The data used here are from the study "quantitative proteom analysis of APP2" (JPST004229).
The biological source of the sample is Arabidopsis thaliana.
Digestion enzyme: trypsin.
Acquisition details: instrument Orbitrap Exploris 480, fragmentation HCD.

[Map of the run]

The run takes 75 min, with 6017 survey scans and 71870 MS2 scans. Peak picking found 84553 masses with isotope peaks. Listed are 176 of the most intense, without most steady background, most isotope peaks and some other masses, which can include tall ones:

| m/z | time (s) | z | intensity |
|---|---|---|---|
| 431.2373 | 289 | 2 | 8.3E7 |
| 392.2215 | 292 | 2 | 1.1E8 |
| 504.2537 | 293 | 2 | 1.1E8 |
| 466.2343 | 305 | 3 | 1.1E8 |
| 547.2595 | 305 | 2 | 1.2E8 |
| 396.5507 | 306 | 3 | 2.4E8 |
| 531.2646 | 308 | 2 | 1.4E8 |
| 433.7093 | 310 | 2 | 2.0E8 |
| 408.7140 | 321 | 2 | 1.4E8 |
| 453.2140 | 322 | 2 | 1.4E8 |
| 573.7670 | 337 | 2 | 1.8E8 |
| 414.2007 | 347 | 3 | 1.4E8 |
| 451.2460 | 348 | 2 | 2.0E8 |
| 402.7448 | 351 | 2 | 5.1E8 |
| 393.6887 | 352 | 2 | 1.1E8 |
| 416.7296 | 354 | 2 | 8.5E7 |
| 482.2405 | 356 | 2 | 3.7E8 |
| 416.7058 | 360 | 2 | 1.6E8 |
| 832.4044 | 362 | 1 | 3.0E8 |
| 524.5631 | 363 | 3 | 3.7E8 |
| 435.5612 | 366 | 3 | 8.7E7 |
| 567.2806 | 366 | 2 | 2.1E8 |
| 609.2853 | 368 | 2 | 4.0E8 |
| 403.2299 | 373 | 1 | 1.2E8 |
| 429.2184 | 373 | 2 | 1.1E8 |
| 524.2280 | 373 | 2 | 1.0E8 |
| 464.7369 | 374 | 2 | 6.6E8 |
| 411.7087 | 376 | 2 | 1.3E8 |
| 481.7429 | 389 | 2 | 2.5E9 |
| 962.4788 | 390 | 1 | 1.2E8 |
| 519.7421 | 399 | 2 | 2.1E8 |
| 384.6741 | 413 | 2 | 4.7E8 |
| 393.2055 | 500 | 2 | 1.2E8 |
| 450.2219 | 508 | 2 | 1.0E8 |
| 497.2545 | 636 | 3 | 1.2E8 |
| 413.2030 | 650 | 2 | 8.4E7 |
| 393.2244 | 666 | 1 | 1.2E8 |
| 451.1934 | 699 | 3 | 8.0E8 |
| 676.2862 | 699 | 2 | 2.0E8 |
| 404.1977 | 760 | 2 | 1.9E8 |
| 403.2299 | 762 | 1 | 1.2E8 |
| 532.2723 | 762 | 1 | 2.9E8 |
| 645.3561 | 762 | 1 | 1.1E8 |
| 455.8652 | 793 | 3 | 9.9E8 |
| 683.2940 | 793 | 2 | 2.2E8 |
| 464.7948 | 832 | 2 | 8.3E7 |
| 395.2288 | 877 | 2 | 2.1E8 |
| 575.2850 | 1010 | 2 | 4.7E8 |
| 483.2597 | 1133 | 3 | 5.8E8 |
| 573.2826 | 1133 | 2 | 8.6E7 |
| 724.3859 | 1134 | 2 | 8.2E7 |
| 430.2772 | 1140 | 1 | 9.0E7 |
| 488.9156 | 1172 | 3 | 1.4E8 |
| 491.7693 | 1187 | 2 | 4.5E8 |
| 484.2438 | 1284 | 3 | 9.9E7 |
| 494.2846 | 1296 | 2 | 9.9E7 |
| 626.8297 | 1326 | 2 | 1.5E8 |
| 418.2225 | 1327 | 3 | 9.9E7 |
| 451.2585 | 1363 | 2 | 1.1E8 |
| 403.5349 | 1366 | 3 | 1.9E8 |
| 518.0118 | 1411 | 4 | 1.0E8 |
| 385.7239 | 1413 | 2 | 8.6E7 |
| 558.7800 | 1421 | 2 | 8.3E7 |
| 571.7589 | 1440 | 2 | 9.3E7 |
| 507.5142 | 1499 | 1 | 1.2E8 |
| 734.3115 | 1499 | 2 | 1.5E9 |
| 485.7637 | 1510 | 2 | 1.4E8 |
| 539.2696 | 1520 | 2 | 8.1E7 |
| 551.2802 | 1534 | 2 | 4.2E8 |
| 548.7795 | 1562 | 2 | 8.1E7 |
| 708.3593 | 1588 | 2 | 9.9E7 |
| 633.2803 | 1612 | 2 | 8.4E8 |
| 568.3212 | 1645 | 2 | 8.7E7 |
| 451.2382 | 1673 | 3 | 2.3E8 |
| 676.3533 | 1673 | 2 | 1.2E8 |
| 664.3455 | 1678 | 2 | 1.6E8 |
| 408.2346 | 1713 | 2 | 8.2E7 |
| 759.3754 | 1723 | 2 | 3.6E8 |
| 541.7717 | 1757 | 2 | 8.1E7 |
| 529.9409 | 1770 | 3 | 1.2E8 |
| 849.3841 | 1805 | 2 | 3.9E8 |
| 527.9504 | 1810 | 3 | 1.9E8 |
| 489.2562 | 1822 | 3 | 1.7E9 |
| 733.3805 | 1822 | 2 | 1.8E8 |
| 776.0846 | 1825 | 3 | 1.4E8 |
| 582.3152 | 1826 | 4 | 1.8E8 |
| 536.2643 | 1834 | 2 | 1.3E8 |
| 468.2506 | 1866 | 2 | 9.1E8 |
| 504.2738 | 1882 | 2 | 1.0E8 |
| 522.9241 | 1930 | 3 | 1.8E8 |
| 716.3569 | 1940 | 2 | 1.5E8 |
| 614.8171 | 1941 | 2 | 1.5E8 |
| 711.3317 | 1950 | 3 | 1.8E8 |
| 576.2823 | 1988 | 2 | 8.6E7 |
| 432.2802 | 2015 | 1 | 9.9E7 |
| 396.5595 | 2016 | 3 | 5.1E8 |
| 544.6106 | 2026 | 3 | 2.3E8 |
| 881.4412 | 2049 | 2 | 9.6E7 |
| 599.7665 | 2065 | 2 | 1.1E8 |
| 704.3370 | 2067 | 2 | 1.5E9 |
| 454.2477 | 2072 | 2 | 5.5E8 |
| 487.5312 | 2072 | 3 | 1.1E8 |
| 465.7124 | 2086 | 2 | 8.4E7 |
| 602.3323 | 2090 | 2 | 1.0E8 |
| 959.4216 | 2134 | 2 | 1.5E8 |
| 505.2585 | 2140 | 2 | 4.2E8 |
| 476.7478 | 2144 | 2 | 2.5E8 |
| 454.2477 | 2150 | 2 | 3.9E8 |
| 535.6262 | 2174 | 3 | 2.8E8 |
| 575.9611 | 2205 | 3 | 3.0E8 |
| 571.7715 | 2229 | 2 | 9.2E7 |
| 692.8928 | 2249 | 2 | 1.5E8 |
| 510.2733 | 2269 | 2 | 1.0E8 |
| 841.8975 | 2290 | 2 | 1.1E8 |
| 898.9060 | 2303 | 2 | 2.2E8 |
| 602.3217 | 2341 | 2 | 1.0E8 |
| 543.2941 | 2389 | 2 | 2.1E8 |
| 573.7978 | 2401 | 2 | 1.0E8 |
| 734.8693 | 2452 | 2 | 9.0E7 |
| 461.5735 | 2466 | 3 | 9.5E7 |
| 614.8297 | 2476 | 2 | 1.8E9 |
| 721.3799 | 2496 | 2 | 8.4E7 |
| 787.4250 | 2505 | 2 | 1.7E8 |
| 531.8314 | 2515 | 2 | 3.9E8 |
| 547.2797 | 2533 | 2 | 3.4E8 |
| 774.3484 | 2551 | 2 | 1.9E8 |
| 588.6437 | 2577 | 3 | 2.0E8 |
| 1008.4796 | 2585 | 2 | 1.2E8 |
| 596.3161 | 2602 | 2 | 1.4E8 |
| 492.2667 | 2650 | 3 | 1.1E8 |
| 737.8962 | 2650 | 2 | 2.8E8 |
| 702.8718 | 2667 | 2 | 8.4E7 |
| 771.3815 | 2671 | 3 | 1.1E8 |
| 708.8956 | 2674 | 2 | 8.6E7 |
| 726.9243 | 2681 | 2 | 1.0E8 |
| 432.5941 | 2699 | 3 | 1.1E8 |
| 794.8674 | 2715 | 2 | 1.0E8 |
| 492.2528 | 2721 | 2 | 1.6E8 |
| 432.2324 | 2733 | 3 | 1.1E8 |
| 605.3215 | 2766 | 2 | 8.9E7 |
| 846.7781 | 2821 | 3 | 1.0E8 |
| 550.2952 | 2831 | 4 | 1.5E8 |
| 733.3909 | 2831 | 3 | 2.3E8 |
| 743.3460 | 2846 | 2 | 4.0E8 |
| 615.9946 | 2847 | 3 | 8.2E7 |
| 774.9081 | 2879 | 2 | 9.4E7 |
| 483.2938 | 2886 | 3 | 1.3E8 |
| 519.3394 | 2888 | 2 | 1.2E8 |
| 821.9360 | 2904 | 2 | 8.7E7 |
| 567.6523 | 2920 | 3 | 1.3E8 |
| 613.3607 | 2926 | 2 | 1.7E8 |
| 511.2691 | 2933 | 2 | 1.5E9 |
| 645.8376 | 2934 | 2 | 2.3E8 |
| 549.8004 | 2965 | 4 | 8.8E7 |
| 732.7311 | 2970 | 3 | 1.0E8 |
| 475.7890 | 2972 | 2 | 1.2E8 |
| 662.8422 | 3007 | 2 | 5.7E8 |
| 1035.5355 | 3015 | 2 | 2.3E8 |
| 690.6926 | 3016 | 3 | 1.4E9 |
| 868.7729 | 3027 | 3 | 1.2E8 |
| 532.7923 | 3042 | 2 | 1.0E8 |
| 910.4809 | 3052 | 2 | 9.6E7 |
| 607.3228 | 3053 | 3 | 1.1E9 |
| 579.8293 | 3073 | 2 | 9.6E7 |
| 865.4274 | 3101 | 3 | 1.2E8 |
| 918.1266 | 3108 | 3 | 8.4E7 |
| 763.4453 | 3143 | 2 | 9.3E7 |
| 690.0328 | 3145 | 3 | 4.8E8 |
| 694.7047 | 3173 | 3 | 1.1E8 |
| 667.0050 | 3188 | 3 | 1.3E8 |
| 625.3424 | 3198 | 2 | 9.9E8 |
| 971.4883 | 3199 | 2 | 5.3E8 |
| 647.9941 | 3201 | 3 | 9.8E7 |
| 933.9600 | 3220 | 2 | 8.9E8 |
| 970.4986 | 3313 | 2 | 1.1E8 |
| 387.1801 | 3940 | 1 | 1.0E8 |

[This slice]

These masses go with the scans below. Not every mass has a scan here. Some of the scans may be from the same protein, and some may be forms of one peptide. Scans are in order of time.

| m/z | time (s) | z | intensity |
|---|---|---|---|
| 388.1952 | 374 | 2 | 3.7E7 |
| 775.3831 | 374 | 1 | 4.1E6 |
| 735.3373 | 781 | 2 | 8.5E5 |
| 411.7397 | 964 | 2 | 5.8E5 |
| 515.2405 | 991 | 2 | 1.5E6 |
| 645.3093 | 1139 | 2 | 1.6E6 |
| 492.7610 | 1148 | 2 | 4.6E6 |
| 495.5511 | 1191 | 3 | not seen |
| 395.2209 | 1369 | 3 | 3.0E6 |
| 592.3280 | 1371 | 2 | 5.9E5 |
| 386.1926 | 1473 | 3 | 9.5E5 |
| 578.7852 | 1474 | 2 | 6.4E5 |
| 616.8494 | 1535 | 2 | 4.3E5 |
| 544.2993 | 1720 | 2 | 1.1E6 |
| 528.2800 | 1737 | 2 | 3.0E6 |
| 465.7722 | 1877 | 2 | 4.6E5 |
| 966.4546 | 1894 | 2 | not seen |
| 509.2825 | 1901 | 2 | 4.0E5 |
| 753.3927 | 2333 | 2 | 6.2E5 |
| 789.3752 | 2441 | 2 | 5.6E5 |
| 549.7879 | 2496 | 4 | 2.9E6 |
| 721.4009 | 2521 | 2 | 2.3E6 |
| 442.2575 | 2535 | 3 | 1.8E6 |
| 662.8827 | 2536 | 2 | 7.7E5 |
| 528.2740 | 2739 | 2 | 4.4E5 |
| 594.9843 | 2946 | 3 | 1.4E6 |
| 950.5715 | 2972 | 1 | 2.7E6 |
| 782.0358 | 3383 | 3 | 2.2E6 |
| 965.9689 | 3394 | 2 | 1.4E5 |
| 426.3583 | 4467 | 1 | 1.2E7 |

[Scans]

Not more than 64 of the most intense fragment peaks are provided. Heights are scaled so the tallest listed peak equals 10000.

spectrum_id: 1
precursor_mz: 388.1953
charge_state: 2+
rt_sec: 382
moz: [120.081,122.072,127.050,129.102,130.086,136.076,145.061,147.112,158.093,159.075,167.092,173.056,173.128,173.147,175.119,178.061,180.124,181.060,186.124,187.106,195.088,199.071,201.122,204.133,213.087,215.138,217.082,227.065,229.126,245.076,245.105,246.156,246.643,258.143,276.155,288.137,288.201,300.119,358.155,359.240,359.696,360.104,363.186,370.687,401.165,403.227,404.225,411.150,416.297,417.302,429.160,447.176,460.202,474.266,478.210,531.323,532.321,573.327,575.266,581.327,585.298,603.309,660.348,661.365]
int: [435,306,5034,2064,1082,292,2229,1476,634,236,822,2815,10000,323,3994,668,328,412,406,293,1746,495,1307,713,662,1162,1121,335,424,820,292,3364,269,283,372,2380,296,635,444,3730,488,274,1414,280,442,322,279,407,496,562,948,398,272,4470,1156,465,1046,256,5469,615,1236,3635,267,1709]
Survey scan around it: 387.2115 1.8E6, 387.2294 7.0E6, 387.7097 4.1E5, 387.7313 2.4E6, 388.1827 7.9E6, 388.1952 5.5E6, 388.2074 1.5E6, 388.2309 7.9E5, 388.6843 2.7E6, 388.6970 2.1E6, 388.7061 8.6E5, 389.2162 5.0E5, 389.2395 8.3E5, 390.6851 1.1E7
What it could be:
* SLPDSEK (confidence 0.95)
Ion assignments:
147.112  y1 +K
276.155  y2 +E
363.186  y3 +S
478.210  y4 +D
575.266  y5 +P
288.137  y5(2+)
201.122  b2 +SL
129.102  y1-18
130.086  y1-17
258.143  y2-18
460.202  y4-18
173.128  a2
300.119  internal PDS
429.160  internal PDSE

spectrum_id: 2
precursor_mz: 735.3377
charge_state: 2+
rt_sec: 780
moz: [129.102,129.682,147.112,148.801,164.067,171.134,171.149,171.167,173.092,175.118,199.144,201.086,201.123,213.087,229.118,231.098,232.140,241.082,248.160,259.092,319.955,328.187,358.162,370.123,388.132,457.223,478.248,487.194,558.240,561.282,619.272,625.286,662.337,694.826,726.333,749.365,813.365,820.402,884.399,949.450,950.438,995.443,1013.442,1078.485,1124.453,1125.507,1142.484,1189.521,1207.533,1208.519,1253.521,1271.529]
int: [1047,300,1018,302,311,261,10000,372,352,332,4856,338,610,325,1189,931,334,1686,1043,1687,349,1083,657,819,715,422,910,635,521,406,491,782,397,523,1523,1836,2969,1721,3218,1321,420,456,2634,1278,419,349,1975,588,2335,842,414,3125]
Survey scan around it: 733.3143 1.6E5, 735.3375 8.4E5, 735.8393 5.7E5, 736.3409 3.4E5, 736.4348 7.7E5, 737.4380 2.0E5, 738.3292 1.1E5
What it could be:
* VVEEEASTM[+15.9949]TETK (confidence 0.99)
Ion assignments:
147.112  y1 +K
248.160  y2 +T
478.248  y4 +TE
625.286  y5 +M[+15.9949]
726.333  y6 +T
813.365  y7 +S
884.399  y8 +A
1013.442  y9 +E
1142.484  y10 +E
1271.529  y11 +E
199.144  b2 +VV
328.187  b3 +E
457.223  b4 +E
129.102  y1-18
662.337  y6-64
749.365  y7-64
820.402  y8-64
949.450  y9-64
1078.485  y10-64
1207.533  y11-64
1253.521  y11-18
171.149  a2
173.092  internal EA-28
201.086  internal EA
201.123  internal VE-28
213.087  internal TE-18
229.118  internal VE
231.098  internal TE
241.082  internal EE-18
259.092  internal EE
358.162  internal VEE
370.123  internal EEE-18
388.132  internal EEE

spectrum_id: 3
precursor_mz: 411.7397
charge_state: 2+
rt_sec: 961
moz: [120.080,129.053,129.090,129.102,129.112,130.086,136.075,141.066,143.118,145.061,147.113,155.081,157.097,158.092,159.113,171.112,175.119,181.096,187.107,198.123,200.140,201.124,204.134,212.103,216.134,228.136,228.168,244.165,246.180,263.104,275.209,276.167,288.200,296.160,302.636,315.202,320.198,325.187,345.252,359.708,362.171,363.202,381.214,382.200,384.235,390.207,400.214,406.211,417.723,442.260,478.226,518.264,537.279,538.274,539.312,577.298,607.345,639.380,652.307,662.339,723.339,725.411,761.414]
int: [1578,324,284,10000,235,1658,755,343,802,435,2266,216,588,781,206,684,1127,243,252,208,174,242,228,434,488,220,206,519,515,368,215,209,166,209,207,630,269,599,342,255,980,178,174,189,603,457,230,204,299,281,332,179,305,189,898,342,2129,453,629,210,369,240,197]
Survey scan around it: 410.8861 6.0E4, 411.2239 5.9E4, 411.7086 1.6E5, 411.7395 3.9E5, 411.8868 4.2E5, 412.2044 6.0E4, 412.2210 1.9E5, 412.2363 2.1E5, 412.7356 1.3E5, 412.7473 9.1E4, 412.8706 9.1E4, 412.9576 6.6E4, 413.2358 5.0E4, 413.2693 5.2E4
What it could be:
* SKFDVVK (confidence 0.95)
Ion assignments:
147.113  y1 +K
246.180  y2 +V
345.252  y3 +V
607.345  y5 +FD
216.134  b2 +SK
363.202  b3 +F
478.226  b4 +D
577.298  b5 +V
129.102  y1-18
130.086  y1-17
228.168  y2-18
359.708  y6-17(2+)
198.123  b2-18
362.171  internal FDV
120.080  imm F

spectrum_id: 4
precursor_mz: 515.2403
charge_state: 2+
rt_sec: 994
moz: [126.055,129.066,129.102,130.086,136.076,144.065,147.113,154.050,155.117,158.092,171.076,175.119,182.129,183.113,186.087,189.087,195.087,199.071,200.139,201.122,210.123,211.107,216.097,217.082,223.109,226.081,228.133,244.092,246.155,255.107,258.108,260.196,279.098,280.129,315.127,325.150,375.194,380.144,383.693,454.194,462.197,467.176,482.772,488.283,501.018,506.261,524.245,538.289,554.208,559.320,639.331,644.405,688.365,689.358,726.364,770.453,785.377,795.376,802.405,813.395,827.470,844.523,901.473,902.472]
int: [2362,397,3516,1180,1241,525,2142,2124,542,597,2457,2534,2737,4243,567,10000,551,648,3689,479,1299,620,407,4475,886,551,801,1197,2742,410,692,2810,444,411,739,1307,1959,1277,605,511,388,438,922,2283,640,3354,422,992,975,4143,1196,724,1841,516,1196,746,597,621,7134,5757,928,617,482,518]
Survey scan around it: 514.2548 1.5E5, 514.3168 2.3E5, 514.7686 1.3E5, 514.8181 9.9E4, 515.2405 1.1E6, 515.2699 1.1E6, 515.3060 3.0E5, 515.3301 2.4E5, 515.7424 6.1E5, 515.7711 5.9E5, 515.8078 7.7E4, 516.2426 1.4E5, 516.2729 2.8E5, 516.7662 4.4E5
What it could be:
* SESSTYDLK (confidence 0.99)
Ion assignments:
147.113  y1 +K
260.196  y2 +L
538.289  y4 +YD
639.331  y5 +T
726.364  y6 +S
813.395  y7 +S
217.082  b2 +SE
129.102  y1-18
130.086  y1-17
795.376  y7-18
199.071  b2-18
189.087  a2
380.144  internal TYD
467.176  internal STYD
136.076  imm Y

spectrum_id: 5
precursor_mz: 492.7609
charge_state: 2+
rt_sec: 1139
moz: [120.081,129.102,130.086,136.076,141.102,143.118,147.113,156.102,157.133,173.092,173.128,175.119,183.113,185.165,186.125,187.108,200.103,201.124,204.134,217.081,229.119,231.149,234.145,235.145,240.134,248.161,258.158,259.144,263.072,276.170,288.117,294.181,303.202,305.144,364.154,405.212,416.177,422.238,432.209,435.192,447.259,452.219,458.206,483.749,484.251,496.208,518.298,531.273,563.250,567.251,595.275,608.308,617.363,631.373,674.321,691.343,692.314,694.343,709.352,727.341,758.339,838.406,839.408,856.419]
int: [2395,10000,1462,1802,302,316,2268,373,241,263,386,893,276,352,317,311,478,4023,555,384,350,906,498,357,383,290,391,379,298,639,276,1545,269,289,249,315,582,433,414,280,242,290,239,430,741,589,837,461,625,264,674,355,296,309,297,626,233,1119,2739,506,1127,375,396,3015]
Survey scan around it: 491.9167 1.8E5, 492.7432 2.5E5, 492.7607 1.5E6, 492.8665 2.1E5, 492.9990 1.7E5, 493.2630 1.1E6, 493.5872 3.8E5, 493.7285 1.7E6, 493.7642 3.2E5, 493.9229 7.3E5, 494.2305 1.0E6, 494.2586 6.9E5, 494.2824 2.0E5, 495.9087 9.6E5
What it could be:
* KFTDAQFK (confidence 0.98)
Ion assignments:
147.113  y1 +K
294.181  y2 +F
422.238  y3 +Q
608.308  y5 +DA
709.352  y6 +T
856.419  y7 +F
276.170  b2 +KF
691.343  b6
838.406  b7 +F
129.102  y1-18
130.086  y1-17
405.212  y3-17
692.314  y6-17
258.158  b2-18
259.144  b2-17
674.321  b6-17
483.749  precursor-18(2+)
484.251  precursor-17(2+)
288.117  internal TDA
416.177  internal TDAQ
120.081  imm F
839.408  b7 iso1

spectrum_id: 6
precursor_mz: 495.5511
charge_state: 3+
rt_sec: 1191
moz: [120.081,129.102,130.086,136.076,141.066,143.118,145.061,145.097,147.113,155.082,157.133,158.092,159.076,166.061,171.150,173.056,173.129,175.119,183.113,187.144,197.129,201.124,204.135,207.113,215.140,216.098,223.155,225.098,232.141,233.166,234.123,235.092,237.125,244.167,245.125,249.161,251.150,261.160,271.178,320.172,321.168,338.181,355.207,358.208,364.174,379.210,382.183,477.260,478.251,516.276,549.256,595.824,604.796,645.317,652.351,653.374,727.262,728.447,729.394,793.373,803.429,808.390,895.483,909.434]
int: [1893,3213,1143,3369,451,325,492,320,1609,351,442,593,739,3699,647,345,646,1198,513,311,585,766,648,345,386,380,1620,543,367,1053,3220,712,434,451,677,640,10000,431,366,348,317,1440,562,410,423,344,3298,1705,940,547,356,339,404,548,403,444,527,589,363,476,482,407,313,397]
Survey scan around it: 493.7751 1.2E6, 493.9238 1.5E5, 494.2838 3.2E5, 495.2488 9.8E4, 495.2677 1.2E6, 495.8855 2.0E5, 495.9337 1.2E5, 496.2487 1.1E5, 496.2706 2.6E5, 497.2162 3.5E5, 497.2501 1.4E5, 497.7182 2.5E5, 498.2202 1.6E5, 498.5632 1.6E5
What it could be:
* DGSQSTTYEHGFR (confidence 0.99)
Ion assignments:
175.119  y1 +R
379.210  y3 +GF
645.317  y5 +EH
549.256  y9(2+)
173.056  b2 +DG
158.092  y1-17
145.061  a2
120.081  imm F
136.076  imm Y

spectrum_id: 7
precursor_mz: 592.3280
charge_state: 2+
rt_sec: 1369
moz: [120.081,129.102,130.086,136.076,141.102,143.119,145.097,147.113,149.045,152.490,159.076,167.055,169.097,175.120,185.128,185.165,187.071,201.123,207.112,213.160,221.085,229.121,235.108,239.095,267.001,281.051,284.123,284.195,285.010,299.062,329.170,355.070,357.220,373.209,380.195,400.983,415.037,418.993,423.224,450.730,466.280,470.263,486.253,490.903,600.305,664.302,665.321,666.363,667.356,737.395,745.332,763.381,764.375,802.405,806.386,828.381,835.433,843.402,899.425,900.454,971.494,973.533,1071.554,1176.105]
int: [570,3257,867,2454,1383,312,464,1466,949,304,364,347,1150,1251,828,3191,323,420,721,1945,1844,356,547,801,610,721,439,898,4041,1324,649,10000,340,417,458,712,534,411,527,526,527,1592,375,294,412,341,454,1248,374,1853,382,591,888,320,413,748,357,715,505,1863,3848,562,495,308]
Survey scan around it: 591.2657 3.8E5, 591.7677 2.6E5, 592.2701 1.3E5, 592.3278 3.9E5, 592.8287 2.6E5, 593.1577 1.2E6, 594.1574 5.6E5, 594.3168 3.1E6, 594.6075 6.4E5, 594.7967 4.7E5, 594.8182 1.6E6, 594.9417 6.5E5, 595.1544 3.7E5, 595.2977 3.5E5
What it could be:
* IVAYAAEYRK (confidence 0.99)
Ion assignments:
147.113  y1 +K
466.280  y3 +YR
666.363  y5 +AE
737.395  y6 +A
900.454  y7 +Y
450.730  y7(2+)
971.494  y8 +A
486.253  y8(2+)
213.160  b2 +IV
284.195  b3 +A
129.102  y1-18
130.086  y1-17
185.165  a2
136.076  imm Y

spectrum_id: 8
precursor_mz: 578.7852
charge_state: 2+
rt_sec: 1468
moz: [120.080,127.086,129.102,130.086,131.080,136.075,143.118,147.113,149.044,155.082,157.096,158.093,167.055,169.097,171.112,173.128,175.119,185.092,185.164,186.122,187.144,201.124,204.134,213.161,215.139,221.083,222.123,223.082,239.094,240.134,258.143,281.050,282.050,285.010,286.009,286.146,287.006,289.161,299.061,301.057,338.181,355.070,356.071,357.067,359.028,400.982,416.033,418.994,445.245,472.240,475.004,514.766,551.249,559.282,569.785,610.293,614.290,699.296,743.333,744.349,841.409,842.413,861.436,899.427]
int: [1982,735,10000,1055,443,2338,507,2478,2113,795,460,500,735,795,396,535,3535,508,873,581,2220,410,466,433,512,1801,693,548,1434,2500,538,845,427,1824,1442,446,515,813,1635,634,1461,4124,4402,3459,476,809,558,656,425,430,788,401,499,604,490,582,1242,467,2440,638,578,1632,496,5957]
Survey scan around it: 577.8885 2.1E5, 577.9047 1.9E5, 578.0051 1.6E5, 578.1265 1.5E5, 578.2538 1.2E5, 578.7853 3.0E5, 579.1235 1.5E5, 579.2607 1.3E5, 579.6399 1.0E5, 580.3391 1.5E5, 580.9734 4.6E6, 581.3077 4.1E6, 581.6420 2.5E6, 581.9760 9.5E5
What it could be:
* EKGVEFEYR (confidence 0.99)
Ion assignments:
175.119  y1 +R
338.181  y2 +Y
614.290  y4 +FE
743.333  y5 +E
842.413  y6 +V
899.427  y7 +G
258.143  b2 +EK
158.093  y1-17
240.134  b2-18
569.785  precursor-18(2+)
120.080  imm F
136.075  imm Y

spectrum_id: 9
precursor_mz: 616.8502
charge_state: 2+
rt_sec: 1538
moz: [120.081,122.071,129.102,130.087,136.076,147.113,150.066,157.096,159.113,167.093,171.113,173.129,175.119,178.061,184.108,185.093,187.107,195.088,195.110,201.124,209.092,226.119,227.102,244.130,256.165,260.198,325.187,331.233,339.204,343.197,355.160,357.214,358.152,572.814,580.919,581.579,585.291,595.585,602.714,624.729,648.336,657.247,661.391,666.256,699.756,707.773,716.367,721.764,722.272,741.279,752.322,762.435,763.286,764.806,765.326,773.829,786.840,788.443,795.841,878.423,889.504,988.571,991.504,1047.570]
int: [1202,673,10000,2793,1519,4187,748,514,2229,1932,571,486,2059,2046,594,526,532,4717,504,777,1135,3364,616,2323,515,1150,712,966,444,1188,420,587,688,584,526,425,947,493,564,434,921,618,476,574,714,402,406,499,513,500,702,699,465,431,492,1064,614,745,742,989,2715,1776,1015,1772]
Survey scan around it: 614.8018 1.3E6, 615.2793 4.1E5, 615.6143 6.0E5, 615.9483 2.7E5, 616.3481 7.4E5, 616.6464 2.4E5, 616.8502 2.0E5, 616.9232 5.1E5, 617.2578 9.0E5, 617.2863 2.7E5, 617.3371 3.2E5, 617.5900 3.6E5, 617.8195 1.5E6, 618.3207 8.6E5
What it could be:
* DKVTNETIALK with an M+1 precursor (confidence 0.99)
Ion assignments:
147.113  y1 +K
260.198  y2 +L
331.233  y3 +A
788.443  y7
889.504  y8 +T
988.571  y9 +V
244.130  b2 +DK
343.197  b3 +V
129.102  y1-18
130.087  y1-17
226.119  b2-18
227.102  b2-17
325.187  b3-18

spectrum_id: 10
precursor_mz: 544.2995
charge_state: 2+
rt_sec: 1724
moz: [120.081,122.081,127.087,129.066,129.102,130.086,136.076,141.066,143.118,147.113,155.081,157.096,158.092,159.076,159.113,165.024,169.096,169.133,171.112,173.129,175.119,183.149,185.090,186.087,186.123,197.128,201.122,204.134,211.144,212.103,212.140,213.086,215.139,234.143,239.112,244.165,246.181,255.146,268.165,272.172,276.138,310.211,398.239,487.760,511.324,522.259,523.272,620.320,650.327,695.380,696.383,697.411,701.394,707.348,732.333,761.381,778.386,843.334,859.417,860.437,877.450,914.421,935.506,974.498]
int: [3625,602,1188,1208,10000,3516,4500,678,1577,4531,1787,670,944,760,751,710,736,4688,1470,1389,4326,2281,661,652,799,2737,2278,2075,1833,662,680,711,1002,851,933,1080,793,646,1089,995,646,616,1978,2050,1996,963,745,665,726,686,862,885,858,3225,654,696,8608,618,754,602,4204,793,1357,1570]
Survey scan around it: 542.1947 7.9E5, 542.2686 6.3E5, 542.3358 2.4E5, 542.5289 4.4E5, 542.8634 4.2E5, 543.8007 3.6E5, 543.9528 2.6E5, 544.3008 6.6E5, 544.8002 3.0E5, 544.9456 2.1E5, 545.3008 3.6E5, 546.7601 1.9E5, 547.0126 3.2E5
What it could be:
* LPVAGQYSPR (confidence 0.99)
Ion assignments:
175.119  y1 +R
272.172  y2 +P
522.259  y4 +YS
650.327  y5 +Q
707.348  y6 +G
778.386  y7 +A
877.450  y8 +V
974.498  y9 +P
487.760  y9(2+)
211.144  b2 +LP
310.211  b3 +V
158.092  y1-17
255.146  y2-17
860.437  y8-17
183.149  a2
268.165  internal PVA
136.076  imm Y

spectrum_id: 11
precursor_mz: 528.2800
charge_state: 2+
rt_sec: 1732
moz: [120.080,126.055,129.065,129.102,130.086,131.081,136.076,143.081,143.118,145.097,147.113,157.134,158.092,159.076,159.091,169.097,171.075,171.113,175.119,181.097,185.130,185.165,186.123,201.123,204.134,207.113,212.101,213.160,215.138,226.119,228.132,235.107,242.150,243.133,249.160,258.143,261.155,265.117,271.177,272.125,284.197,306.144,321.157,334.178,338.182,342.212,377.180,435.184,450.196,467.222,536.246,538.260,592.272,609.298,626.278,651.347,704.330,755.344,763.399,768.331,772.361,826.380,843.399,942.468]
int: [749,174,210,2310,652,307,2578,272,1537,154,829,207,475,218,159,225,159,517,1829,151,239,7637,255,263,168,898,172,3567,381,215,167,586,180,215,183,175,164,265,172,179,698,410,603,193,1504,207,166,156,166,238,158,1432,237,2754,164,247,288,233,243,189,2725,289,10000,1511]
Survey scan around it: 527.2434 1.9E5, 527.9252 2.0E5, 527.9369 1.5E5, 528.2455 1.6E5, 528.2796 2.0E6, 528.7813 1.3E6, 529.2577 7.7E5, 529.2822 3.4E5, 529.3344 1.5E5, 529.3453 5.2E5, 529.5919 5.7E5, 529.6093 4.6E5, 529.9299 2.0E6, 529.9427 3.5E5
Against scan 7, this peptide measures about 128.10 Da lighter. Recurring here: scan 7's b2 and b3. Shifted by that mass: scan 7's y3 to 338.182 (y2 here), y5 to 538.260 (y4 here), y6 to 609.298 (y5 here), y7 to 772.361 (y6 here), y8 to 843.399 (y7 here).
What it could be:
* IVAYAAEYR (confidence 0.99)
Ion assignments:
175.119  y1 +R
338.182  y2 +Y
467.222  y3 +E
538.260  y4 +A
609.298  y5 +A
772.361  y6 +Y
843.399  y7 +A
942.468  y8 +V
213.160  b2 +IV
284.197  b3 +A
158.092  y1-17
321.157  y2-17
450.196  y3-17
592.272  y5-17
826.380  y7-17
185.165  a2
143.081  internal AA
143.118  internal VA-28
171.113  internal VA
207.113  internal AY-28
235.107  internal AY
272.125  internal AAE
306.144  internal AYA
334.178  internal VAY
377.180  internal AYAA
435.184  internal YAAE
136.076  imm Y

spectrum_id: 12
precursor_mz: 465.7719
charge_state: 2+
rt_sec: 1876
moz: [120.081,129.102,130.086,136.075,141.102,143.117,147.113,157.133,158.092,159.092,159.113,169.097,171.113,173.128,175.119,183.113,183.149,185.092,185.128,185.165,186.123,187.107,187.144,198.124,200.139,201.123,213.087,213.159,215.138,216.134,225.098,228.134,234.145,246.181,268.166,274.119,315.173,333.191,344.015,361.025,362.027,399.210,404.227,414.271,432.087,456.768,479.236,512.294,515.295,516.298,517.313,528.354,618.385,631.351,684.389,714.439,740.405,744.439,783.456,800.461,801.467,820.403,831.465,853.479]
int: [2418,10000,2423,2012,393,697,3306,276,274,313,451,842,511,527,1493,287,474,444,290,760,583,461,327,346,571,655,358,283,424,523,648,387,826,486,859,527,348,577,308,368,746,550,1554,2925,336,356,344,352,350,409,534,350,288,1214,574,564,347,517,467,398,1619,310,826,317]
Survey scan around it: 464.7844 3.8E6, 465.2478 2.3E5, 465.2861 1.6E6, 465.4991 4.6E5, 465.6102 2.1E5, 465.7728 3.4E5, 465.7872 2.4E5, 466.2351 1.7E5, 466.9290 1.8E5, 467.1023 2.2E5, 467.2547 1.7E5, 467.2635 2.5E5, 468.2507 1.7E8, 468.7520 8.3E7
What it could be:
* VSLNIAGTR (confidence 0.99)
Ion assignments:
175.119  y1 +R
333.191  y3 +GT
404.227  y4 +A
517.313  y5 +I
631.351  y6 +N
744.439  y7 +L
831.465  y8 +S
187.107  b2 +VS
158.092  y1-17
315.173  y3-18
169.097  b2-18
159.113  a2
456.768  precursor-18(2+)

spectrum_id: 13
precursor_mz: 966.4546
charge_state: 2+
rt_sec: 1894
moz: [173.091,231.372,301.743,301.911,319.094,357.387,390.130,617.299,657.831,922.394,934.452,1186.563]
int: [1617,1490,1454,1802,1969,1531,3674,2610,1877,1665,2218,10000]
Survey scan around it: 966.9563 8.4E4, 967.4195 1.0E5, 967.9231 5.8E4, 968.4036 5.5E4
What it could be:
* [+42.0106]-M[+15.9949]EAVEKPEETIPGNSSR (confidence 0.90)
Ion assignments:
617.299  y6
1186.563  y11
657.831  y12(2+) +K
319.094  b2 +[+42.0106]-M[+15.9949]E
390.130  b3 +A
934.452  precursor-64(2+)

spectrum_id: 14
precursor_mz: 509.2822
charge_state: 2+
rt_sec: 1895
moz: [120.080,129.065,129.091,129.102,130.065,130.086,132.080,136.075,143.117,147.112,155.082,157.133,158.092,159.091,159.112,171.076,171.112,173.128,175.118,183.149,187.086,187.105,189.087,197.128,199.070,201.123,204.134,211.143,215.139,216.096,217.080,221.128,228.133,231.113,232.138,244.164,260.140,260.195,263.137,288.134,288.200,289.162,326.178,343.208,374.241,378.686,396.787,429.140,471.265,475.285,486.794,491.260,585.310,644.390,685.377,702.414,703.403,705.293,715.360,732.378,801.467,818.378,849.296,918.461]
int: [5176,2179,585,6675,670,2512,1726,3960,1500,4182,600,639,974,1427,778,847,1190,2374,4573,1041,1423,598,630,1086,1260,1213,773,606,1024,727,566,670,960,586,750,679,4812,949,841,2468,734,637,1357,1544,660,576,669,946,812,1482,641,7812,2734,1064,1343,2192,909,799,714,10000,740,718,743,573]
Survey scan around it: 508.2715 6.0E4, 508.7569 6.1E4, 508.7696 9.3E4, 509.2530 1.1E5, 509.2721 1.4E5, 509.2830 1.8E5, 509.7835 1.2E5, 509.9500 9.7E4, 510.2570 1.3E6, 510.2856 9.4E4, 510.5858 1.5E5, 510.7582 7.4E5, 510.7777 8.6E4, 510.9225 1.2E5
What it could be:
* ESVNLTNLK (confidence 0.99)
Ion assignments:
147.112  y1 +K
260.195  y2 +L
374.241  y3 +N
475.285  y4 +T
702.414  y6 +NL
801.467  y7 +V
217.080  b2 +ES
129.102  y1-18
130.086  y1-17
685.377  y6-17
199.070  b2-18
189.087  a2

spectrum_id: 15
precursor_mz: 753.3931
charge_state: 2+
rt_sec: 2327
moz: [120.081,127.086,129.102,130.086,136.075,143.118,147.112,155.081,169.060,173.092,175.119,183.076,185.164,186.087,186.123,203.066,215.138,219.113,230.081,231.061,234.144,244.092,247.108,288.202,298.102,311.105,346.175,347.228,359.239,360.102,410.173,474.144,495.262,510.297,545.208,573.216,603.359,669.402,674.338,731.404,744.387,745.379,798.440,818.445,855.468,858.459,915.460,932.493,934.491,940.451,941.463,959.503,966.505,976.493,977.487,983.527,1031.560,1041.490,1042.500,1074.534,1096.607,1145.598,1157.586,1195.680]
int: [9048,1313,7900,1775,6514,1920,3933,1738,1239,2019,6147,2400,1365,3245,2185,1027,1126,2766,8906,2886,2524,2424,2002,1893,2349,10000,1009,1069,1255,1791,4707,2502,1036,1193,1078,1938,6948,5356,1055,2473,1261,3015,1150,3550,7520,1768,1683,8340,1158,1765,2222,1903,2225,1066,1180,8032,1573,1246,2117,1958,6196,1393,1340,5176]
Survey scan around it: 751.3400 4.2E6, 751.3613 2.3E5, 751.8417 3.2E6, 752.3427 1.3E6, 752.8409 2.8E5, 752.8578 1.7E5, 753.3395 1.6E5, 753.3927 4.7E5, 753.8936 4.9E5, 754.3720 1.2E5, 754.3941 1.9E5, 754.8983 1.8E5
What it could be:
* YM[+15.9949]VIQGEPNAVIR (confidence 0.99)
Ion assignments:
175.119  y1 +R
288.202  y2 +I
669.402  y6
798.440  y7 +E
855.468  y8 +G
983.527  y9 +Q
1096.607  y10 +I
1195.680  y11 +V
311.105  b2 +YM[+15.9949]
410.173  b3 +V
966.505  y9-17
247.108  b2-64
346.175  b3-64
744.387  precursor-18(2+)
136.075  imm Y

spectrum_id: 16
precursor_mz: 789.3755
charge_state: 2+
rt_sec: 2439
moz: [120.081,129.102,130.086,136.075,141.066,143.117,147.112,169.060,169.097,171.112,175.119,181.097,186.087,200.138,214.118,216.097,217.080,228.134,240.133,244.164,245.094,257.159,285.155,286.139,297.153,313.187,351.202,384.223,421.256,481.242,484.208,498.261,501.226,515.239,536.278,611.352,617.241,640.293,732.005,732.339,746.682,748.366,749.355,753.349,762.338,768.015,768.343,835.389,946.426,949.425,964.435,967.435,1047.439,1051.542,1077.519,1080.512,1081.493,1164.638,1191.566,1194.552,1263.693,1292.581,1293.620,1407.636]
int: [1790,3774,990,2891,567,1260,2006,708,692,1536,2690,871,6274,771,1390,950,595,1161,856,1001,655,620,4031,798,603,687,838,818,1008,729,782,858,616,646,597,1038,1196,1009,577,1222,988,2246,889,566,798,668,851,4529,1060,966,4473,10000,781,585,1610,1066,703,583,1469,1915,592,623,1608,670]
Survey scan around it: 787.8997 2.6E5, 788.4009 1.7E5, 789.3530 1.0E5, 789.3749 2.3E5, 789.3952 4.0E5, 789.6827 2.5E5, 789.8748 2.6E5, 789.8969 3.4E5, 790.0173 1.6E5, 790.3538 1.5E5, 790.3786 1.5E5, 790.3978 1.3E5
What it could be:
* VADTNLESPDDFVR (confidence 0.99)
Ion assignments:
175.119  y1 +R
421.256  y3 +FV
536.278  y4 +D
748.366  y6 +PD
835.389  y7 +S
964.435  y8 +E
1077.519  y9 +L
1191.566  y10 +N
1407.636  y12 +DT
171.112  b2 +VA
286.139  b3 +D
501.226  b5 +TN
257.159  y2-17
946.426  y8-18
484.208  b5-17
143.117  a2
120.081  imm F
Likely co-fragmented peptide: ANVVNIPTESSDGFK, 2+, precursor 789.39. Ions: y1 147.112, b2 186.087, b3 285.155, y3 351.202, b4 384.223, b6 611.352, y6 640.293, y9 967.435, y10 1080.512

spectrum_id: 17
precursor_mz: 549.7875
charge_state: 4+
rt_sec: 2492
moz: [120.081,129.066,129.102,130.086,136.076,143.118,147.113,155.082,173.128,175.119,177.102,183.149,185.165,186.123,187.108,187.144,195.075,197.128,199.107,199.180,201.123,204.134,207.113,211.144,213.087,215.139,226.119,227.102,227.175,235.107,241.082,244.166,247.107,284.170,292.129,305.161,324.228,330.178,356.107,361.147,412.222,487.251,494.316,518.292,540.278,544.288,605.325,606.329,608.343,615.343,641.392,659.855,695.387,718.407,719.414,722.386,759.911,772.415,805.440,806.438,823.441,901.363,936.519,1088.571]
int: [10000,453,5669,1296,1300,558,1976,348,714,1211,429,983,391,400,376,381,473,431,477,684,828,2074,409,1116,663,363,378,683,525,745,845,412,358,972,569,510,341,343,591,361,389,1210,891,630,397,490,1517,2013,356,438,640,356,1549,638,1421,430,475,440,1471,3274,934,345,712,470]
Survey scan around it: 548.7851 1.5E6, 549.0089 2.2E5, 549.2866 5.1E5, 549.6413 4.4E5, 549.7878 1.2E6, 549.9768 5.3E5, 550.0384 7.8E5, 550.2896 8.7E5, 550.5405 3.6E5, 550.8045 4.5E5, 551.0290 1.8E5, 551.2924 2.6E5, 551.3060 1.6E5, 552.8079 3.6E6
What it could be:
* EEDFSNKSPLLLQSNPIHK (confidence 0.90)
Ion assignments:
147.113  y1 +K
284.170  y2 +H
494.316  y4 +PI
608.343  y5 +N
695.387  y6 +S
823.441  y7 +Q
412.222  y7(2+)
936.519  y8 +L
129.102  y1-18
130.086  y1-17
805.440  y7-18
241.082  b2-18
356.107  b3-18
324.228  internal PLL
330.178  internal SNK
120.081  imm F
Likely co-fragmented peptide: SGFSLSTIER, 2+, precursor 548.79. Ions: y1 175.119, b3 292.129, y4 518.292, y5 605.325, y6 718.407

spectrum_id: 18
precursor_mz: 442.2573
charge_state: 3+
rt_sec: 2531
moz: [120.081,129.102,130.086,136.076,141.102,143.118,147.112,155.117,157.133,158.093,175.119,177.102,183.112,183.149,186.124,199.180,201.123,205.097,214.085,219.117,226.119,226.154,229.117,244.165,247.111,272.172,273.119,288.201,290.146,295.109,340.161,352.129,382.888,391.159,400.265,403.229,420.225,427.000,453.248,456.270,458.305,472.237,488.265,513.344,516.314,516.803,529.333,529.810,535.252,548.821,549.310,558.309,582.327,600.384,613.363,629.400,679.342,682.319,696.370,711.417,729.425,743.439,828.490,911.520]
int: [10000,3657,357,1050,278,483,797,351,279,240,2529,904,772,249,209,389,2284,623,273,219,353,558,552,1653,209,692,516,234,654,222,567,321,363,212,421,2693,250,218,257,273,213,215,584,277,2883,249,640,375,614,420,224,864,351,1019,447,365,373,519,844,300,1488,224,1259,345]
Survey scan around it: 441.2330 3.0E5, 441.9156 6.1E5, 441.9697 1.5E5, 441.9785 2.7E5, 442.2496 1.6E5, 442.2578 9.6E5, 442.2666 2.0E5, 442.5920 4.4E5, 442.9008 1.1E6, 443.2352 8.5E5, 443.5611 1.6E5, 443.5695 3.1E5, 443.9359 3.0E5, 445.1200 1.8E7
What it could be:
* DLKPQNLLIDR (confidence 0.99)
Ion assignments:
175.119  y1 +R
290.146  y2 +D
403.229  y3 +I
516.314  y4 +L
629.400  y5 +L
743.439  y6 +N
548.821  y9(2+) +KPQ
229.117  b2 +DL
582.327  b5 +KPQ
696.370  b6 +N
158.093  y1-17
273.119  y2-17
679.342  b6-17
201.123  a2
340.161  internal PQN
453.248  internal PQNL
Likely co-fragmented peptide: FGFM[+15.9949]VESLKPR, 3+, precursor 442.90. Ions: b2 205.097, y2 272.172, y3 400.265, y5 600.384, y6 729.425, y7 828.490

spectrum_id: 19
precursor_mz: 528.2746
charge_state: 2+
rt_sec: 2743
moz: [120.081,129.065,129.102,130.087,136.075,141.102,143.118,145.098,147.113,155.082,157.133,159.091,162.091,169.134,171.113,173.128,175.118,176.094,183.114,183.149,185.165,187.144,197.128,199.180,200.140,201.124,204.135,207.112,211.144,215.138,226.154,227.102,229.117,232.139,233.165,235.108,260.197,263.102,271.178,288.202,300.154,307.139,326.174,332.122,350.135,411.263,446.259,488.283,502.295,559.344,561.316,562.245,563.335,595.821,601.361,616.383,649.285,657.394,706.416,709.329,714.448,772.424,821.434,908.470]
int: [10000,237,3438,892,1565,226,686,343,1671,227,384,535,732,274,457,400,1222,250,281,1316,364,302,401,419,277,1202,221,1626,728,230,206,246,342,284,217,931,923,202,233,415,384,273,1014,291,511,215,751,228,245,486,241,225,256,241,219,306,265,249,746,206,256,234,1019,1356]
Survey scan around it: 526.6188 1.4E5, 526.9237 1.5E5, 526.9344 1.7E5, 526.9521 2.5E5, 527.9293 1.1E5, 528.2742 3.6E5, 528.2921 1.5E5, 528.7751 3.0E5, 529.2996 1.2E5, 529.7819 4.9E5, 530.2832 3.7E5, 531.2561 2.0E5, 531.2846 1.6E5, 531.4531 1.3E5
What it could be:
* FSDFIGELK (confidence 0.99)
Ion assignments:
147.113  y1 +K
260.197  y2 +L
446.259  y4 +GE
559.344  y5 +I
706.416  y6 +F
821.434  y7 +D
908.470  y8 +S
235.108  b2 +FS
350.135  b3 +D
129.102  y1-18
130.087  y1-17
332.122  b3-18
207.112  a2
143.118  internal IG-28
171.113  internal IG
263.102  internal DF
300.154  internal IGE
120.081  imm F

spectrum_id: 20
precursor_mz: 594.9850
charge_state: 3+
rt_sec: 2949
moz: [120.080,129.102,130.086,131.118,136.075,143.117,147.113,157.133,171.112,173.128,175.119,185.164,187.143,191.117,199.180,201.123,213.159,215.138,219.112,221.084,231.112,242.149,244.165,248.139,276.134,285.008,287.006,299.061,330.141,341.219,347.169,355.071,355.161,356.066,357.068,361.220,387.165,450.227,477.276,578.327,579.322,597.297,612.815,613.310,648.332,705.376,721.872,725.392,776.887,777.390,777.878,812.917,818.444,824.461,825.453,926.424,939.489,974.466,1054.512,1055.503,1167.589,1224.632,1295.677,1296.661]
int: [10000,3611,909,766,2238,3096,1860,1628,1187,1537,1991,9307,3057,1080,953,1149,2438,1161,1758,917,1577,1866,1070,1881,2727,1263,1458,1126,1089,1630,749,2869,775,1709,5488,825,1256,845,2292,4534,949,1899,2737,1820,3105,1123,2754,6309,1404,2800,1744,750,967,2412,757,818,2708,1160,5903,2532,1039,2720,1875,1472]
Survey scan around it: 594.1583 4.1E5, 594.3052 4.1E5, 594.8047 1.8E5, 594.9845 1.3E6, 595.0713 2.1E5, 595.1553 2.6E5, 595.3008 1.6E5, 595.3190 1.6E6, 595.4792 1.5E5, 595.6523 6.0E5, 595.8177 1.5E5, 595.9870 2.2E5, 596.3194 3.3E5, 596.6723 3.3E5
What it could be:
* ILNNAENLGEVLRGDR (confidence 0.60)
* something unlisted (confidence 0.40)
Ion assignments:
175.119  y1 +R
347.169  y3 +GD
721.872  y13(2+)
341.219  b3 +ILN
939.489  b9
1167.589  b11 +EV
330.141  y3-17
199.180  a2

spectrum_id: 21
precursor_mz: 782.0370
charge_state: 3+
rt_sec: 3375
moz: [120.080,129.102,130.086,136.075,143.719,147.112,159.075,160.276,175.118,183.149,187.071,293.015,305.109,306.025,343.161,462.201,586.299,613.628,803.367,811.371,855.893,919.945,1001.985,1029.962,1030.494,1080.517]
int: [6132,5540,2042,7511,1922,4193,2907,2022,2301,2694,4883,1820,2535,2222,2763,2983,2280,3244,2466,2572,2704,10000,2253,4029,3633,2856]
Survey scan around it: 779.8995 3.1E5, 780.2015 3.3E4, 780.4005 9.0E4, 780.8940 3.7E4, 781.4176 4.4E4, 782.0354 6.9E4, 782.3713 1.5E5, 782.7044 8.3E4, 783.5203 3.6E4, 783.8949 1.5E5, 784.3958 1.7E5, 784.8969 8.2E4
What it could be: unassigned

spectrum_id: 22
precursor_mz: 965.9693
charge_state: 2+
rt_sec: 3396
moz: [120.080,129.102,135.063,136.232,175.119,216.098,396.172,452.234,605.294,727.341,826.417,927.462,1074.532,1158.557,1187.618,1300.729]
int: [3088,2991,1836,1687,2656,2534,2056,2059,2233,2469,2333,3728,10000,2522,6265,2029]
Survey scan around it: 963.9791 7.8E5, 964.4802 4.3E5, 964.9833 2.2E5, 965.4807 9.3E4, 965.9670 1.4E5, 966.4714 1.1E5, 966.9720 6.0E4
What it could be:
* NTDGENLLFTVFNQYR (confidence 0.99)
Ion assignments:
175.119  y1 +R
727.341  y5
826.417  y6 +V
927.462  y7 +T
1074.532  y8 +F
1187.618  y9 +L
216.098  b2 +NT
120.080  imm F

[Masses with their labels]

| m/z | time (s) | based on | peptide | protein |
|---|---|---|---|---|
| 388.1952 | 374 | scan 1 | SLPDSEK | GSTU20 (or a close relative) |
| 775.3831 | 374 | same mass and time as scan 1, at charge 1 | SLPDSEK | GSTU20 (or a close relative) |
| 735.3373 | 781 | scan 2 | VVEEEASTM[+15.9949]TETK | ISA3 |
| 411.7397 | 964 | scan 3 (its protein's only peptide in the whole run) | SKFDVVK | TOM7-1 (rests on one peptide) |
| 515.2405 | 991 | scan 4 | SESSTYDLK | PAP12 |
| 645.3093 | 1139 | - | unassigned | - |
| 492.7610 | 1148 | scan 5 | KFTDAQFK | GSTU20 |
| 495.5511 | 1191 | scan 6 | DGSQSTTYEHGFR | TMN7 |
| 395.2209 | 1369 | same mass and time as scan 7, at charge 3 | IVAYAAEYRK | GSTU20 |
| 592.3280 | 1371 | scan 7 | IVAYAAEYRK | GSTU20 |
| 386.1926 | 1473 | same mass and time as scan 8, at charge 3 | EKGVEFEYR | GSTU20 (or a close relative) |
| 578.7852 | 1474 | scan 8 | EKGVEFEYR | GSTU20 (or a close relative) |
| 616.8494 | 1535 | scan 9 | DKVTNETIALK with an M+1 precursor | CDKA-1 |
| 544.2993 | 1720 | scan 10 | LPVAGQYSPR | PGD3 |
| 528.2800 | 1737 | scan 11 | IVAYAAEYR | GSTU20 |
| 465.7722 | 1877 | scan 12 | VSLNIAGTR | At3g02770 |
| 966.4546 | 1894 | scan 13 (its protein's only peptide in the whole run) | [+42.0106]-M[+15.9949]EAVEKPEETIPGNSSR | Complex I assembly factor TIMMDC1, mitochondrial (Q9FM52) (rests on one peptide) |
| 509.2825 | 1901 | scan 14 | ESVNLTNLK | At5g19240 |
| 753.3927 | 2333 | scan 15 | YM[+15.9949]VIQGEPNAVIR | Profilin (A0A7G2EDD5) (or a close relative) |
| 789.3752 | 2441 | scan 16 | VADTNLESPDDFVR | ISA3 |
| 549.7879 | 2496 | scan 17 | EEDFSNKSPLLLQSNPIHK | GSTU20 |
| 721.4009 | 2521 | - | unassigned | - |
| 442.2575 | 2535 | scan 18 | DLKPQNLLIDR | CDKA-1 |
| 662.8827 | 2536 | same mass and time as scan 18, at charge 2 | DLKPQNLLIDR | CDKA-1 |
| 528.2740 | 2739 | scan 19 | FSDFIGELK | PAP12 |
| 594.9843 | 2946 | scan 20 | ILNNAENLGEVLRGDR (uncertain) | TMN7, if the peptide is right |
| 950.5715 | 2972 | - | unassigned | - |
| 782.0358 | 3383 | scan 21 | unassigned | - |
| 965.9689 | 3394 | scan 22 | NTDGENLLFTVFNQYR | At5g19240 |
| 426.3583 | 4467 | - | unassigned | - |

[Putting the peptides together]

- Scans 1, 5, 7, 8, 11 and 17: 6 peptides of Glutathione S-transferase U20 (GSTU20, Q8L7C9). These scans cover residues 25-52, 105-112 and 198-214 of its 217 residues. 2 of the peptides could also come from a close relative.
- Scans 2 and 16: 2 peptides of Isoamylase 3, chloroplastic (ISA3, Q9M0S5). These scans cover residues 69-81 and 728-741 of its 764 residues.
- Scans 4 and 19: 2 peptides of Probable plastid-lipid-associated protein 12, chloroplastic (PAP12, Q8LAP6). These scans cover residues 172-180 and 352-360 of its 409 residues.
- Scans 9 and 18: 2 peptides of Cyclin-dependent kinase A-1 (CDKA-1, P24100). These scans cover residues 23-33 and 127-137 of its 294 residues.
- Scans 14 and 22: 2 peptides of Uncharacterized GPI-anchored protein At5g19240 (At5g19240, Q84VZ5). These scans cover residues 26-50 of its 199 residues.